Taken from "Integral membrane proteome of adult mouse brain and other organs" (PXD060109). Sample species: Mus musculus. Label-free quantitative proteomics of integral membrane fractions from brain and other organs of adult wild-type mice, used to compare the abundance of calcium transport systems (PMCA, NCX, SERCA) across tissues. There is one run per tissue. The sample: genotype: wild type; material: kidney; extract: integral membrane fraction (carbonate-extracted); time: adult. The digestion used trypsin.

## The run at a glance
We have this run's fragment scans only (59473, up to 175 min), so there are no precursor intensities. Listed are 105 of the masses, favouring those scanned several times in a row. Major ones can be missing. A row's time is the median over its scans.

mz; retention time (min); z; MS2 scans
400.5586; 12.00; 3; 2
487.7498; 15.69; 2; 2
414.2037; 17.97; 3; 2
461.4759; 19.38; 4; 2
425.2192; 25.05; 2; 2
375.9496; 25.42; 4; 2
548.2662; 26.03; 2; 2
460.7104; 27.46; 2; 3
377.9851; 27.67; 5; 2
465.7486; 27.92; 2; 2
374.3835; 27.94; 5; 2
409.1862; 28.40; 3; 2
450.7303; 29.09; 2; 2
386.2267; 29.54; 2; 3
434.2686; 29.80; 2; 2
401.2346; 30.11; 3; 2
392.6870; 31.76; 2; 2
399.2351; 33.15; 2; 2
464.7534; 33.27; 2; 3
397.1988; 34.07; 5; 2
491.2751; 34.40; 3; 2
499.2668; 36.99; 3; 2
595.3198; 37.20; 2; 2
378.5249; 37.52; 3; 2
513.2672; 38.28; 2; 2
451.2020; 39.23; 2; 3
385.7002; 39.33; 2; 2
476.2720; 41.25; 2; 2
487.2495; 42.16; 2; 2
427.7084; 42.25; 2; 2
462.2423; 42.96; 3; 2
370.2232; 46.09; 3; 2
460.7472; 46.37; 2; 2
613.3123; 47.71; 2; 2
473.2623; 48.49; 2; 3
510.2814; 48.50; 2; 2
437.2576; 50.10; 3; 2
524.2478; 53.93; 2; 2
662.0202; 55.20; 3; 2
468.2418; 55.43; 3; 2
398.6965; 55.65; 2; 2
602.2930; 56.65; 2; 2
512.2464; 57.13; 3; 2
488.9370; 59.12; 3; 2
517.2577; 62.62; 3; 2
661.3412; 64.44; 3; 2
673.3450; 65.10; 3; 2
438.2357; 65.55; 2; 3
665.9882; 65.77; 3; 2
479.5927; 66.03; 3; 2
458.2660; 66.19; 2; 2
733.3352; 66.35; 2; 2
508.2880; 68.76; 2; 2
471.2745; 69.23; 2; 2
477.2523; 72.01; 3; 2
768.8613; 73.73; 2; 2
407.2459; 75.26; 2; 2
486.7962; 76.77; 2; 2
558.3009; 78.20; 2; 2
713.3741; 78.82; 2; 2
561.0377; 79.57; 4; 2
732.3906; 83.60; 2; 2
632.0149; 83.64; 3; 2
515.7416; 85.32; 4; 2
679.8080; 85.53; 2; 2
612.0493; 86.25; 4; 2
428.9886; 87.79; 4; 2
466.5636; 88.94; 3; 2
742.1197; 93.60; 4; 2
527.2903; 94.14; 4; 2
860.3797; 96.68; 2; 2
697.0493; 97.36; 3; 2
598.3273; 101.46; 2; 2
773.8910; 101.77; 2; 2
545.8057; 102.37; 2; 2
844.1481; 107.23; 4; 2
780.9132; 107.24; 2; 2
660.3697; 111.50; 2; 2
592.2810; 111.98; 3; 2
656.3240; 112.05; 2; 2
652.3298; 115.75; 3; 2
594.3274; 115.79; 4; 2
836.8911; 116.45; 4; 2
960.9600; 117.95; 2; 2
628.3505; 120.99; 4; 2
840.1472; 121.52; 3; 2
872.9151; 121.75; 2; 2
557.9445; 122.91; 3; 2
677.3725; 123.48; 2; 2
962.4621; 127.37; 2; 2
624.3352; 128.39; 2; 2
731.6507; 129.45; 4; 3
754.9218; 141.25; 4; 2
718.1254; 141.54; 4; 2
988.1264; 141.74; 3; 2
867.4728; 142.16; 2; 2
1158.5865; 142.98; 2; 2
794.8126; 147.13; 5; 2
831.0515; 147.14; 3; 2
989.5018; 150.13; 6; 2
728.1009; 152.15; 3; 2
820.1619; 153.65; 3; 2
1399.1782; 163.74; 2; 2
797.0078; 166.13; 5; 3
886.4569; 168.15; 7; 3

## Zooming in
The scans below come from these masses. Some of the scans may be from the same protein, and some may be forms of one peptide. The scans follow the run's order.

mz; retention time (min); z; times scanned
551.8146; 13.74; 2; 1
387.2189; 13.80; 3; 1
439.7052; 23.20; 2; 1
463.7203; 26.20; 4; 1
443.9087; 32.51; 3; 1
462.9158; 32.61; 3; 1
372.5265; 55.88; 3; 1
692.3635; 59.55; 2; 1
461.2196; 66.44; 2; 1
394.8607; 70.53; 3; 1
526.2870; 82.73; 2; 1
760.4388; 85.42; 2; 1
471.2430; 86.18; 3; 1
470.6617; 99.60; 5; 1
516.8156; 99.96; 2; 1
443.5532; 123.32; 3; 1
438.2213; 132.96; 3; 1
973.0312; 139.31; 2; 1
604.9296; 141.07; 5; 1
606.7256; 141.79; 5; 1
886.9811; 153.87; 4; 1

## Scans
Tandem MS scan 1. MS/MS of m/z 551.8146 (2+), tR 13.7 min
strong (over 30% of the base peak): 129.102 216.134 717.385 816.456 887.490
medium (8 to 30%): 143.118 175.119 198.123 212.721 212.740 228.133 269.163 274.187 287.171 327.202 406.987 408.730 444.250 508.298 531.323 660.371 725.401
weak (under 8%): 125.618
Putative peptide: SKAVGEKEVR, almost certain, 99%
Peak assignments:
887.490: y8
717.385: y6
816.456: y7
216.134: b2
274.187: y2
287.171: b3
175.119: y1
531.323: y4
444.250: y8++
508.298: y9++
408.730: y7++
660.371: y5
269.163: b3-H2O
198.123: b2-H2O
228.133: int(AVG)

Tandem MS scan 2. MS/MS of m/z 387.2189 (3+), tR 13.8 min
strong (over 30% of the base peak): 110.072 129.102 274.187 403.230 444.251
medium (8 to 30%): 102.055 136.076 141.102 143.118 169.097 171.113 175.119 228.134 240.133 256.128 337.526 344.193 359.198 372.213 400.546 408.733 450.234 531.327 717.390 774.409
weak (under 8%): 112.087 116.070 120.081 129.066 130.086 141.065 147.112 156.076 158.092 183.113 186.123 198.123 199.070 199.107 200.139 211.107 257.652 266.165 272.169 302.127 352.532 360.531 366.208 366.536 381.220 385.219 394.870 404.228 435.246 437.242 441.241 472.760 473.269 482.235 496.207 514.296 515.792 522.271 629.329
Putative peptide: [+57.0215]-SKAVGEKEVR, about even, 45%; alternatively SK[+57.0215]AVGEKEVR, less likely, 30%
The peaks do not settle the modification site.
Peak assignments, taking the likeliest candidate:
403.230: y3
274.187: y2
444.251: y8++
175.119: y1
717.390: y6
359.198: y6++
256.128: b2-NH3
531.327: y4
102.055: imm E
408.733: y7++
228.134: int(AVG)
344.193: b3
266.165: y4++
514.296: y4-NH3
435.246: y8-H2O++
257.652: y4-NH3++
112.087: imm R-NH3
385.219: y3-H2O
158.092: y1-NH3
629.329: b6
381.220: precursor-H2O+++

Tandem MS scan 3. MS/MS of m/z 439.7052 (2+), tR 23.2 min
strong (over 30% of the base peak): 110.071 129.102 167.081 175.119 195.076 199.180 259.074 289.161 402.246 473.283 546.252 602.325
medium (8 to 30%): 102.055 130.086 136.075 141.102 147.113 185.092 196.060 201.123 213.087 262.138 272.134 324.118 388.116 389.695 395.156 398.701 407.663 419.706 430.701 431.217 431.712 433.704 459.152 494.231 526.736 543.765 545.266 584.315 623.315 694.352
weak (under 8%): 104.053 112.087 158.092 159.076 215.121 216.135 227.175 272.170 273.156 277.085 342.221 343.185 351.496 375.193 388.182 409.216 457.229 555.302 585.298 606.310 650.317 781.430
Putative peptide: EM[+15.9949]EALNR, almost certain, 99%
Peak assignments:
602.325: y5
473.283: y4
259.074: b2-H2O
402.246: y3
175.119: y1
289.161: y2
584.315: y5-H2O
388.116: b3-H2O
102.055: a1
213.087: b2-CH4SO
272.134: y2-NH3
430.701: precursor-H2O++
459.152: b4-H2O
277.085: b2
585.298: y5-NH3
112.087: imm R-NH3
158.092: y1-NH3
104.053: imm M

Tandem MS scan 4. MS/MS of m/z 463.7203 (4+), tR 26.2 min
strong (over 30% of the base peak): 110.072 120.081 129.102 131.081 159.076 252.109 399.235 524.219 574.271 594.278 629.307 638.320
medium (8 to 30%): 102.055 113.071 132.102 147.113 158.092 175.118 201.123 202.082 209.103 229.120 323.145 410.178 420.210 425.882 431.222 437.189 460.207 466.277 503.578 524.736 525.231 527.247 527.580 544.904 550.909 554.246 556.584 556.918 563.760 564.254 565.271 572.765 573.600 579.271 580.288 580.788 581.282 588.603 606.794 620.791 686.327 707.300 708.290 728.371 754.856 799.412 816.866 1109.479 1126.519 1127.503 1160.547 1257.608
Putative peptide: ASNAHNPPSDRDKESNI, almost certain, 99%
Peak assignments:
629.307: y11++
574.271: b11++
110.072: imm H
594.278: y16+++
131.081: a2
159.076: b2
580.788: y10++
686.327: y12++
620.791: y11-NH3++
410.178: int(SNAH)
323.145: int(NAH)
754.856: y13++
132.102: y1
565.271: y15+++
1257.608: y11
437.189: int(NAHN)
527.580: y14+++ isotope
1160.547: y10
503.578: y13+++
102.055: imm E
229.120: y2-NH3
527.247: y14+++
431.222: y7++
460.207: int(DKES)

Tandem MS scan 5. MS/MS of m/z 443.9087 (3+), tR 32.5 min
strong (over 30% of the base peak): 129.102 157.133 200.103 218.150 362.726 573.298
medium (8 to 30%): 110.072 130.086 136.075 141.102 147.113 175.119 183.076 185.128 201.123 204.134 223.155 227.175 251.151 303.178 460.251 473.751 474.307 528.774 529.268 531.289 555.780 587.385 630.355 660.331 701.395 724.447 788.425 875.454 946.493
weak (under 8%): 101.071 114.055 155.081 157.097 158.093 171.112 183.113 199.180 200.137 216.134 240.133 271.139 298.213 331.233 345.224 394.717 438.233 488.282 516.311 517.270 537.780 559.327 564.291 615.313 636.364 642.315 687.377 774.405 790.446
Putative peptide: AIAQASKEAGVER, almost certain, 99%
Peak assignments:
157.133: a2
573.298: y11++
129.102: int(GV-CO)
200.103: int(AQ)
946.493: y9
185.128: b2
660.331: y6
175.119: y1
531.289: y5
875.454: y8
529.268: y10-NH3++
460.251: y4
473.751: y9++
528.774: y10-H2O++
788.425: y7
271.139: int(AQA)
394.717: y7++
564.291: y11-H2O++
438.233: y8++
216.134: int(SK)
537.780: y10++
101.071: imm Q
158.093: y1-NH3
157.097: int(GV)
642.315: y6-H2O

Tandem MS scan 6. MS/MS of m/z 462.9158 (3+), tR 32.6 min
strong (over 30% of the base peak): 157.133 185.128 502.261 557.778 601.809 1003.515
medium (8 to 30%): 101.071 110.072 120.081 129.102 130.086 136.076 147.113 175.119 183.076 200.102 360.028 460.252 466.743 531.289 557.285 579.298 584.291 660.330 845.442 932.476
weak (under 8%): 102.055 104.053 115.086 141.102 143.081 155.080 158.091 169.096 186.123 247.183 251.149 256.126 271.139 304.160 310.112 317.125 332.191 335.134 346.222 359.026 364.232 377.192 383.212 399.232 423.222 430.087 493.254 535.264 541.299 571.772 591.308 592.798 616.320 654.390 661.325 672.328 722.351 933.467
Relative to scan 5, this peptide measures about 57.02 Da heavier. The peaks in common include scan 5's b2, y1, y4, y5 and y6. Moved by the same mass, divided by the ion's charge: scan 5's y7 to 845.442, y7++ to 423.222, y8 to 932.476, y8++ to 466.743, y9 to 1003.515.
Putative peptide: AIAQASK[+57.0215]EAGVER, highly likely, 90%
Peak assignments:
157.133: a2
601.809: y11++
502.261: y9++
185.128: b2
1003.515: y9
557.778: y10-NH3++
200.102: int(AQ)
660.330: y6
175.119: y1
531.289: y5
932.476: y8
460.252: y4
466.743: y8++
557.285: y10-H2O++
845.442: y7
101.071: imm Q
271.139: int(AQA)
423.222: y7++
304.160: y2
102.055: imm E
158.091: y1-NH3
493.254: y9-H2O++
592.798: y11-H2O++

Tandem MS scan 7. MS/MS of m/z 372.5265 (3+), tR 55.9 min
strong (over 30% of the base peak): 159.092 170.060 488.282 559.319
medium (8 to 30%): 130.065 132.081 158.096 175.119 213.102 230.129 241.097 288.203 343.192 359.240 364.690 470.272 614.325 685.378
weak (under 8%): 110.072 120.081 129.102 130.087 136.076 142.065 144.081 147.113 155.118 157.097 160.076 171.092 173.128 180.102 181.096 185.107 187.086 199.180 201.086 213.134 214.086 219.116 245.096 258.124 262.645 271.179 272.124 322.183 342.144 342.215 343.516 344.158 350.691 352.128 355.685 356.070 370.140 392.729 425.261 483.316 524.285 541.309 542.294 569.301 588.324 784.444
Putative peptide: SPM[+15.9949]VPYHIR, highly likely, 90%
Peak assignments:
175.119: y1
685.378: y5
343.192: y5++
288.203: y2
343.516: y8+++
425.261: y3
110.072: imm H
271.179: y2-NH3
136.076: imm Y
157.097: a2
213.134: y3++
588.324: y4
392.729: y6++
784.444: y6

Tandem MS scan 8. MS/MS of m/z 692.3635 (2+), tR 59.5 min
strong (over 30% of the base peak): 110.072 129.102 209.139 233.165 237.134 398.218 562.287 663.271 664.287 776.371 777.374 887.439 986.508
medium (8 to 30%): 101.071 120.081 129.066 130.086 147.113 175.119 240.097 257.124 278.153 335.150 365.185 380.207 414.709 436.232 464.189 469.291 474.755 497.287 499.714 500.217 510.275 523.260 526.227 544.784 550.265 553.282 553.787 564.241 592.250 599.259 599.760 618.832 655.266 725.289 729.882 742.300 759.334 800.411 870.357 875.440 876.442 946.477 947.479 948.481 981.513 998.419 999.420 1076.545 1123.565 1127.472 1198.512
Putative peptide: FIHVSHLNASMK, almost certain, 99%
Peak assignments:
562.287: y10++
887.439: y8
398.218: b3
110.072: imm H
986.508: y9
129.102: y1-H2O
233.165: a2
237.134: int(HV)
209.139: int(HV-CO)
1123.565: y10
147.113: y1
800.411: y7
550.265: y5
120.081: imm F
380.207: b3-H2O
544.784: b10-H2O++
278.153: y2
497.287: b4
130.086: y1-NH3
365.185: y3
553.787: b10++
510.275: b9++
474.755: b8++
553.282: y10-H2O++
618.832: y11++
436.232: int(HLNA)
469.291: a4

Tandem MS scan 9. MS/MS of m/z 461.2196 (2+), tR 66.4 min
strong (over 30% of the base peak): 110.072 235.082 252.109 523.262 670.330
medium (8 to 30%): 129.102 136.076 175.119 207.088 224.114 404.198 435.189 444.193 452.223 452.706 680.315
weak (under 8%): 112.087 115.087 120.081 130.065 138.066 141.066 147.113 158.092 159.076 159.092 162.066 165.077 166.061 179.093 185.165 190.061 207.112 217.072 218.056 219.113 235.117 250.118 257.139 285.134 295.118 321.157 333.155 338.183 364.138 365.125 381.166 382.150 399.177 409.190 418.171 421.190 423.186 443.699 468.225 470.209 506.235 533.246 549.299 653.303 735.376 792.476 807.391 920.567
Putative peptide: NHFANYR, almost certain, 99%
Peak assignments:
670.330: y5
235.082: b2-NH3
523.262: y4
252.109: b2
110.072: imm H
404.198: y6++
175.119: y1
452.706: precursor-NH3++
224.114: a2
136.076: imm Y
452.223: y3
120.081: imm F
399.177: b3
321.157: y2-NH3
285.134: int(HF)
257.139: int(HF-CO)
158.092: y1-NH3
382.150: b3-NH3
653.303: y5-NH3
338.183: y2
333.155: int(FAN)
112.087: imm R-NH3
381.166: b3-H2O
506.235: y4-NH3
807.391: y6
219.113: int(FA)
470.209: b4

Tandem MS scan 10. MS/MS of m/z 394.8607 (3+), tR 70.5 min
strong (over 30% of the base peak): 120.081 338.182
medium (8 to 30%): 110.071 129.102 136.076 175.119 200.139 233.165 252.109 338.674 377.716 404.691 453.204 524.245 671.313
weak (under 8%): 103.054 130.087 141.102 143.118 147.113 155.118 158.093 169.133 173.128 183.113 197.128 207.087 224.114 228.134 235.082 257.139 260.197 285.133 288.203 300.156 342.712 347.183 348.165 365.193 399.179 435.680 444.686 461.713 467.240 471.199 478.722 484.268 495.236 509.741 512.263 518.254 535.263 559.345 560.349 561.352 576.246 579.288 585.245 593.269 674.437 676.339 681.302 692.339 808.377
Putative peptide: FLNHFAN[+0.9840]YR, almost certain, 99%
Peak assignments:
120.081: imm F
338.182: y2
110.071: imm H
175.119: y1
671.313: y5
200.139: int(LN-CO)
233.165: a2
524.245: y4
252.109: int(NH)
404.691: y6++
453.204: y3
136.076: imm Y
365.193: int(LNH)
461.713: y7++
158.093: y1-NH3
228.134: int(LN)
471.199: int(HFAN[+0.9840])
285.133: int(HF)
509.741: y8-NH3++
224.114: int(NH-CO)
518.254: y8++
495.236: b4-NH3
808.377: y6
484.268: a4
399.179: int(NHF)
512.263: b4
257.139: int(HF-CO)

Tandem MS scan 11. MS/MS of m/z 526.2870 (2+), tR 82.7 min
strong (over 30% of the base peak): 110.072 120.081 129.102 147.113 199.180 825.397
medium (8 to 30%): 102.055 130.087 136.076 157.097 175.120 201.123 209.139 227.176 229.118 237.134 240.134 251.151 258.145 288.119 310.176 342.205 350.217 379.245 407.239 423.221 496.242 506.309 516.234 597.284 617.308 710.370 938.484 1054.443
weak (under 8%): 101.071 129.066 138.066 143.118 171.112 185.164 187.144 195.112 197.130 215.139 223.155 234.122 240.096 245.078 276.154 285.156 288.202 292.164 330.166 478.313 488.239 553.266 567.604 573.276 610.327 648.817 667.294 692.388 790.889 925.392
Putative peptide: LLDITGEYK, almost certain, 99%
Peak assignments:
129.102: y1-H2O
825.397: y7
199.180: a2
147.113: y1
310.176: y2
136.076: imm Y
597.284: y5
130.087: y1-NH3
227.176: b2
288.119: int(TGE)
342.205: b3
710.370: y6
938.484: y8
496.242: y4
102.055: imm E
330.166: int(DIT)
292.164: y2-H2O

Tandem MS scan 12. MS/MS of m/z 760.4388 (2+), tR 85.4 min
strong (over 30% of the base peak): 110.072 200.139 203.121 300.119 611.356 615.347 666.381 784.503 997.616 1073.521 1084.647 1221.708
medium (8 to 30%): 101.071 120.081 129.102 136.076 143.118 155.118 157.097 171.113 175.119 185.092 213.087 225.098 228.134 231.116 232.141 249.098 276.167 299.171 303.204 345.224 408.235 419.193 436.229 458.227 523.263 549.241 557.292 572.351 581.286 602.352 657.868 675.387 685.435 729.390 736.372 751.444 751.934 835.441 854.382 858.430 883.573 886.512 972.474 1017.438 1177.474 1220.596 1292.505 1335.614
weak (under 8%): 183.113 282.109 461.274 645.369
Putative peptide: AVQHSNVVINLIGR, almost certain, 99%
Peak assignments:
1084.647: y10
611.356: y11++
784.503: y7
1221.708: y11
997.616: y9
110.072: imm H
200.139: int(VQ-CO)
666.381: y12-H2O++
101.071: imm Q
685.435: y6
175.119: y1
143.118: a2
602.352: y11-H2O++
883.573: y8
572.351: y5
171.113: b2
228.134: int(VQ)
232.141: y2
408.235: a4
436.229: b4
299.171: b3
736.372: b7
225.098: int(HS)
523.263: b5
345.224: y3
675.387: y12++
835.441: b8
Likely also present: SPDFTNENPLETR [z=2] - b2 185.092, y2 276.167, b3 300.119, y5 615.347, y6 729.390, y7 858.430, y8 972.474, y9 1073.521, y10 1220.596, y11 1335.614

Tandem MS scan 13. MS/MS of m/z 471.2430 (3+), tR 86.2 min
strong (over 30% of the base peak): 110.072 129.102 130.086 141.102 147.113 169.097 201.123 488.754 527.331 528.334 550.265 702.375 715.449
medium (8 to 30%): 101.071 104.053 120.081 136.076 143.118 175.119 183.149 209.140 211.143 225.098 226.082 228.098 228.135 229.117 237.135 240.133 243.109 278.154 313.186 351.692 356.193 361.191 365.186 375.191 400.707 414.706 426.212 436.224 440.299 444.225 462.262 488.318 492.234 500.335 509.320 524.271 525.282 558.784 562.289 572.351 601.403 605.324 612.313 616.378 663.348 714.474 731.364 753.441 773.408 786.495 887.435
Compared with scan 8, this peptide measures about 27.99 Da heavier. The peaks in common include that scan's y1, y2, y3, y5, y8 and y10++. Shifted by that mass, divided by the ion's charge: that scan's b3 to 426.212, b4 to 525.282, b8++ to 488.754, b9++ to 524.271.
Putative peptide: [+27.9949]-FIHVSHLNASMK, more likely than not, 80%
Peak assignments:
110.072: imm H
129.102: y1-H2O
147.113: y1
130.086: y1-NH3
488.754: b8++
550.265: y5
120.081: imm F
375.191: b6++
426.212: b3
524.271: b9++
525.282: b4
104.053: imm M
612.313: b5
663.348: y6
562.289: y10++
887.435: y8
558.784: b10-H2O++
444.225: y8++
278.154: y2
731.364: b6-H2O
365.186: y3
436.224: y4
400.707: y7++

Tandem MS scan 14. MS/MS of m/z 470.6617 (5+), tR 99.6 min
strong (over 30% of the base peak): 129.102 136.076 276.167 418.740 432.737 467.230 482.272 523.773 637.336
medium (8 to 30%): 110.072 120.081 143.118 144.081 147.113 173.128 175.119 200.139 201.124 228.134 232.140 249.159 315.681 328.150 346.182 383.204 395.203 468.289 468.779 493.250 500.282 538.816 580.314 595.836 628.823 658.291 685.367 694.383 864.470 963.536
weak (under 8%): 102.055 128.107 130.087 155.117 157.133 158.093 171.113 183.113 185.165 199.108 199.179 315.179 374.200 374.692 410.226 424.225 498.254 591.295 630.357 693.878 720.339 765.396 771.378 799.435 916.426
Putative peptide: KAVQHSNVVINLIGREWETR, almost certain, 99%
Peak assignments:
467.230: y7++
523.773: y8++
432.737: b8++
482.272: b9++
276.167: y2
637.336: y10++
383.204: b7++
580.314: y9++
175.119: y1
110.072: imm H
538.816: b10++
864.470: b8
143.118: int(AV-CO)
963.536: b9
595.836: b11++
228.134: int(VQ)
685.367: y11-NH3++
628.823: y10-NH3++
694.383: y11++ isotope
200.139: b2
374.692: b7-NH3++
693.878: y11++
424.225: b8-NH3++
916.426: y7-NH3
591.295: y4
102.055: imm E
171.113: int(AV)
765.396: b7
183.113: b2-NH3
374.200: b7-H2O++
158.093: y1-NH3

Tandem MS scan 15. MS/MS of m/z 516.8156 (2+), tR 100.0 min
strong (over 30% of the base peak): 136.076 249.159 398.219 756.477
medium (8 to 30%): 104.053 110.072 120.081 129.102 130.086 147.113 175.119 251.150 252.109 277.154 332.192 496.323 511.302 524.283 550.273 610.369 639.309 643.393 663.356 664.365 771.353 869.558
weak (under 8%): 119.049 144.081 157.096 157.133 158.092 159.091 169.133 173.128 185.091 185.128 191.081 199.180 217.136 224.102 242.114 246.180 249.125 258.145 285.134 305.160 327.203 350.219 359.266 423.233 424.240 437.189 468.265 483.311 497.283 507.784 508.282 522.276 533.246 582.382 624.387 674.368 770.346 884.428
Putative peptide: YLLFHLVK, almost certain, 99%
Peak assignments:
136.076: imm Y
249.159: a2
756.477: y6
398.219: int(LFH)
120.081: imm F
277.154: b2
511.302: int(LLFH)
643.393: y5
129.102: y1-H2O
147.113: y1
110.072: imm H
496.323: y4
130.086: y1-NH3
869.558: y7
251.150: int(HL)
359.266: y3
285.134: int(FH)
497.283: int(FHLV)
350.219: int(HLV)
246.180: y2
674.368: b5
Likely also present: NHQGLLLMDTTFR [z=3] - y1 175.119, b2 252.109, y3 423.233, b4 437.189, y4 524.283, b5 550.273, y5 639.309, b6 663.356, y6 770.346

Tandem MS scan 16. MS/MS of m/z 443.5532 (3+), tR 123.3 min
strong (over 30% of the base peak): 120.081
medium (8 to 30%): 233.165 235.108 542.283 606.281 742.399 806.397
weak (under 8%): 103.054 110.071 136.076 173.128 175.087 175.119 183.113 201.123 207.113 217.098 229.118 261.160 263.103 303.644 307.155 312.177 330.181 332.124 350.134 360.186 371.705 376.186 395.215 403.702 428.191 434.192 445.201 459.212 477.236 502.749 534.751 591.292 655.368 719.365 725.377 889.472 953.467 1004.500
Putative peptide: FLDFSLFM[+15.9949]HR, almost certain, 99%
Peak assignments:
120.081: imm F
235.108: int(FS)
233.165: a2
606.281: y4
742.399: y6-CH4SO
542.283: y4-CH4SO
806.397: y6
175.119: y1
263.103: int(DF)
655.368: y5-CH4SO
332.124: int(DFS-H2O)
395.215: y3-CH4SO
719.365: y5
459.212: y3
403.702: y6++
312.177: y2
350.134: int(DFS)
173.128: int(SL-CO)
201.123: int(SL)
477.236: y7++
229.118: int(LD)
261.160: b2
360.186: y5++
376.186: b3
534.751: y8++
889.472: y7-CH4SO
303.644: y4++
217.098: int(FS-H2O)
110.071: imm H
502.749: y8-CH4SO++
207.113: int(FS-CO)
591.292: y9++
953.467: y7
371.705: y6-CH4SO++
183.113: int(SL-H2O)
1004.500: y8-CH4SO

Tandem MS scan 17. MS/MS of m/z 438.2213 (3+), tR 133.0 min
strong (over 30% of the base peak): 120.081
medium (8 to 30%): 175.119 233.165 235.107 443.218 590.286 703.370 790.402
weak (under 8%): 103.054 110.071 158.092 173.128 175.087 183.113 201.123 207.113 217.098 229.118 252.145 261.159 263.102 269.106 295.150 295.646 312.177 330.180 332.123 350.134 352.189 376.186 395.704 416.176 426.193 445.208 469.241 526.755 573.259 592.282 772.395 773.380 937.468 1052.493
Against scan 16, the neutral mass is about 16.00 Da lighter. Recurring here: scan 16's b2, b3, y1 and y2. Shifted by that mass, divided by the ion's charge: scan 16's y3 to 443.218, y4 to 590.286, y4++ to 295.646, y5 to 703.370, y5++ to 352.189.
Putative peptide: FLDFSLFMHR, almost certain, 99%
Peak assignments:
120.081: imm F
235.107: int(FS)
590.286: y4
233.165: a2
790.402: y6
443.218: y3
175.119: y1
703.370: y5
263.102: int(DF)
332.123: int(DFS-H2O)
312.177: y2
350.134: int(DFS)
173.128: int(SL-CO)
201.123: int(SL)
229.118: int(LD)
937.468: y7
261.159: b2
376.186: b3
295.150: y2-NH3
110.071: imm H
1052.493: y8
295.646: y4++
395.704: y6++
217.098: int(FS-H2O)
352.189: y5++
773.380: y6-NH3
469.241: y7++
207.113: int(FS-CO)
573.259: y4-NH3
526.755: y8++
426.193: y3-NH3
183.113: int(SL-H2O)
269.106: int(MH)
416.176: int(FMH)
772.395: y6-H2O
158.092: y1-NH3

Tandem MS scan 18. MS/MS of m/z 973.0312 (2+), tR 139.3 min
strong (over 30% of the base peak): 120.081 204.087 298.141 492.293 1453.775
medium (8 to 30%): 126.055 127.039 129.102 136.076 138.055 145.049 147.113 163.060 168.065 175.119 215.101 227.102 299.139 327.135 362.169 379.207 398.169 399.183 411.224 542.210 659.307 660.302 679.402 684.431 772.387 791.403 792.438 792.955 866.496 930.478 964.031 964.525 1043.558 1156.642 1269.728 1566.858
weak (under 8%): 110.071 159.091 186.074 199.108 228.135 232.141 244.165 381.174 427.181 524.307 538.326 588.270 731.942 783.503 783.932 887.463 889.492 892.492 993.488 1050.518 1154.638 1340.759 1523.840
Putative peptide: [+27.9949]-SVFPEAIIIRPSDIFGR, more likely than not, 70%; alternatively S[+27.9949]VFPEAIIIRPSDIFGR, less likely, 10%
The peaks do not settle the modification site.
Peak assignments, taking the likeliest candidate:
492.293: y4
120.081: imm F
1453.775: b13
298.141: int(PEA)
175.119: y1
679.402: y12++
791.403: y7
964.525: precursor-NH3++
792.438: y14++
362.169: b3
227.102: int(PE)
1156.642: y10-NH3
1566.858: b14
411.224: int(PEAI)
659.307: b6
1043.558: y9-NH3
964.031: precursor-H2O++
930.478: y8-NH3
772.387: b7
1269.728: y11-NH3
379.207: y3
215.101: b2
1340.759: y12-NH3
1154.638: b10
783.932: b14++
588.270: b5
524.307: int(PEAII)
232.141: y2
199.108: int(PE-CO)

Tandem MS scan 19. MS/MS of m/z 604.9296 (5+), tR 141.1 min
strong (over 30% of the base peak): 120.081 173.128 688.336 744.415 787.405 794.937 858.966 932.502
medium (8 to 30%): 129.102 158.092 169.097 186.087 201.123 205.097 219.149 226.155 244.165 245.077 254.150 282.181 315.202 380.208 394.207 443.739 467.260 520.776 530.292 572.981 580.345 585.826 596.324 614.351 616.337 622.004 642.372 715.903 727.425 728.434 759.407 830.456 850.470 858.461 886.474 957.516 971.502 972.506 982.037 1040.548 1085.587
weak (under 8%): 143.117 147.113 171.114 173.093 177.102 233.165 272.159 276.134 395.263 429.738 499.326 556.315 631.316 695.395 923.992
Putative peptide: GGRSSVSGVVATVFGATGFLGRYVVNHLGR, almost certain, 99%
Peak assignments:
858.966: y16++
120.081: imm F
932.502: y17++
787.405: b9
744.415: y13++
688.336: b8
794.937: y14++
173.128: int(TV-CO)
254.150: int(VAT-H2O)
830.456: y15++
759.407: a9
622.004: y17+++
205.097: int(FG)
158.092: y1-NH3
394.207: b9++
642.372: y11++
715.903: y12++
1040.548: b12-H2O
201.123: int(TV)
886.474: b10
585.826: y10++
572.981: y16+++
520.776: b12-H2O++
443.739: b10++
982.037: y18++
530.292: y14+++
957.516: b11
596.324: y5
695.395: y6
173.093: int(AT)
923.992: y17-NH3++
272.159: int(VAT)
171.114: int(VA)
143.117: int(VA-CO)
631.316: b7
276.134: int(FGA)
177.102: int(FG-CO)
Likely also present: NAPAIIFIDELDAIAPK [z=3] - y1 147.113, b2 186.087, y2 244.165, y3 315.202, b5 467.260, y5 499.326, b6 580.345, y6 614.351, y9 971.502

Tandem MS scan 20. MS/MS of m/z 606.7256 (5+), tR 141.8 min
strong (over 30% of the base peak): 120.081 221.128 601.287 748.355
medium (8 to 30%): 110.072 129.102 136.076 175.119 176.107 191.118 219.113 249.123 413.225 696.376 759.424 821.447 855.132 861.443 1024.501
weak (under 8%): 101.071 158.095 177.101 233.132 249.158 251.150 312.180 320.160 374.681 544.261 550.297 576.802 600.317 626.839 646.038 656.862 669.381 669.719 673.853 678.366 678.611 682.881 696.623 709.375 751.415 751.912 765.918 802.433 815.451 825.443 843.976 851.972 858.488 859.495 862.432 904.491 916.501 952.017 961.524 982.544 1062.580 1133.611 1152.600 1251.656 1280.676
Putative peptide: TFAFTGPNRYLLFHLVKYIFGMTHR, almost certain, 99%
Peak assignments:
221.128: a2
120.081: imm F
601.287: y5
748.355: y6
191.118: int(FA-CO)
249.123: b2
110.072: imm H
1024.501: y8
855.132: y21+++
219.113: int(FA)
136.076: imm Y
861.443: y7
821.447: y20+++
175.119: y1
413.225: y3
1152.600: y9
374.681: y6++
320.160: b3
751.912: y12++ isotope
544.261: y4
1251.656: y10
751.415: y12++
802.433: y19+++
251.150: int(HL)
576.802: y9++
682.881: y11++
312.180: y2
158.095: y1-NH3
550.297: y13+++

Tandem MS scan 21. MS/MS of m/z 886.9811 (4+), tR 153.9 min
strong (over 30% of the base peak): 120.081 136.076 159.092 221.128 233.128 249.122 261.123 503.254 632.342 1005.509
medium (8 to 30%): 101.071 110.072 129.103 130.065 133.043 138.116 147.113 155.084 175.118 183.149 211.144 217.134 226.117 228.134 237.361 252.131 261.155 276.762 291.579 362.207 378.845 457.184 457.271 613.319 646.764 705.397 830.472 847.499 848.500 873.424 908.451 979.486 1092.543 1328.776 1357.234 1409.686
Putative peptide: TFIPYPLPLFVYSWIGKLFGLSPFEPWTTK, highly likely, 90%
Peak assignments:
249.122: b2
221.128: a2
1005.509: y8
632.342: y5
120.081: imm F
136.076: imm Y
233.128: int(PY-CO)
261.123: int(PY)
159.092: imm W
503.254: y8++
211.144: int(IP)
1092.543: y9
1357.234: y23++
129.103: y1-H2O
362.207: b3
1409.686: y12
908.451: y7
147.113: y1
183.149: int(IP-CO)

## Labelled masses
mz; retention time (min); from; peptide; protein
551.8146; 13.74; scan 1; SKAVGEKEVR; Ndufa9
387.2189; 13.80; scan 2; [+57.0215]-SKAVGEKEVR (only a guess); Ndufa9, if the peptide is right
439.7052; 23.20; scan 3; EM[+15.9949]EALNR; Slc16a7
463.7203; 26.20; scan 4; ASNAHNPPSDRDKESNI; Slc16a7
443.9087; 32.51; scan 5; AIAQASKEAGVER; Ndufa9
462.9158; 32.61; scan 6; AIAQASK[+57.0215]EAGVER; Ndufa9
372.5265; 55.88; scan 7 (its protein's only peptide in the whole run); SPM[+15.9949]VPYHIR; Nat8f1 (rests on one peptide)
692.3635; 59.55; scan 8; FIHVSHLNASMK; Ndufa9
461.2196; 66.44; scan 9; NHFANYR; Ndufa9
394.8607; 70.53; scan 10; FLNHFAN[+0.9840]YR; Ndufa9
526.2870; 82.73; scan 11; LLDITGEYK; Slc16a7
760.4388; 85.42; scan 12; AVQHSNVVINLIGR; Ndufa9
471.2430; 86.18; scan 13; [+27.9949]-FIHVSHLNASMK (uncertain); Ndufa9, if the peptide is right
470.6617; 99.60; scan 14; KAVQHSNVVINLIGREWETR; Ndufa9
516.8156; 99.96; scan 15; YLLFHLVK; Ndufa9
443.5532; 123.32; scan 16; FLDFSLFM[+15.9949]HR; Slc16a7
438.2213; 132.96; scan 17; FLDFSLFMHR; Slc16a7
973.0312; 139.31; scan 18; [+27.9949]-SVFPEAIIIRPSDIFGR (uncertain); Ndufa9, if the peptide is right
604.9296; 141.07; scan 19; GGRSSVSGVVATVFGATGFLGRYVVNHLGR; Ndufa9
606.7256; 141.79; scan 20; TFAFTGPNRYLLFHLVKYIFGMTHR; Ndufa9
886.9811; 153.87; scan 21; TFIPYPLPLFVYSWIGKLFGLSPFEPWTTK; Ndufa9

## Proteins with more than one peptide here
- Scans 1, 5, 6, 8, 9, 10, 12, 14, 15, 19, 20 and 21: 11 peptides of NADH dehydrogenase [ubiquinone] 1 alpha subcomplex subunit 9, mitochondrial (Ndufa9, Q9DC69). These scans cover residues 46-75, 118-137, 151-175, 183-192, 213-221 and 262-316 of its 377 residues. Scans 2, 13 and 18 may belong here too.
- Scans 3, 4, 11, 16 and 17: 4 peptides of Monocarboxylate transporter 2 (Slc16a7, O70451). These scans cover residues 235-244, 395-403, 452-458 and 468-484 of its 484 residues.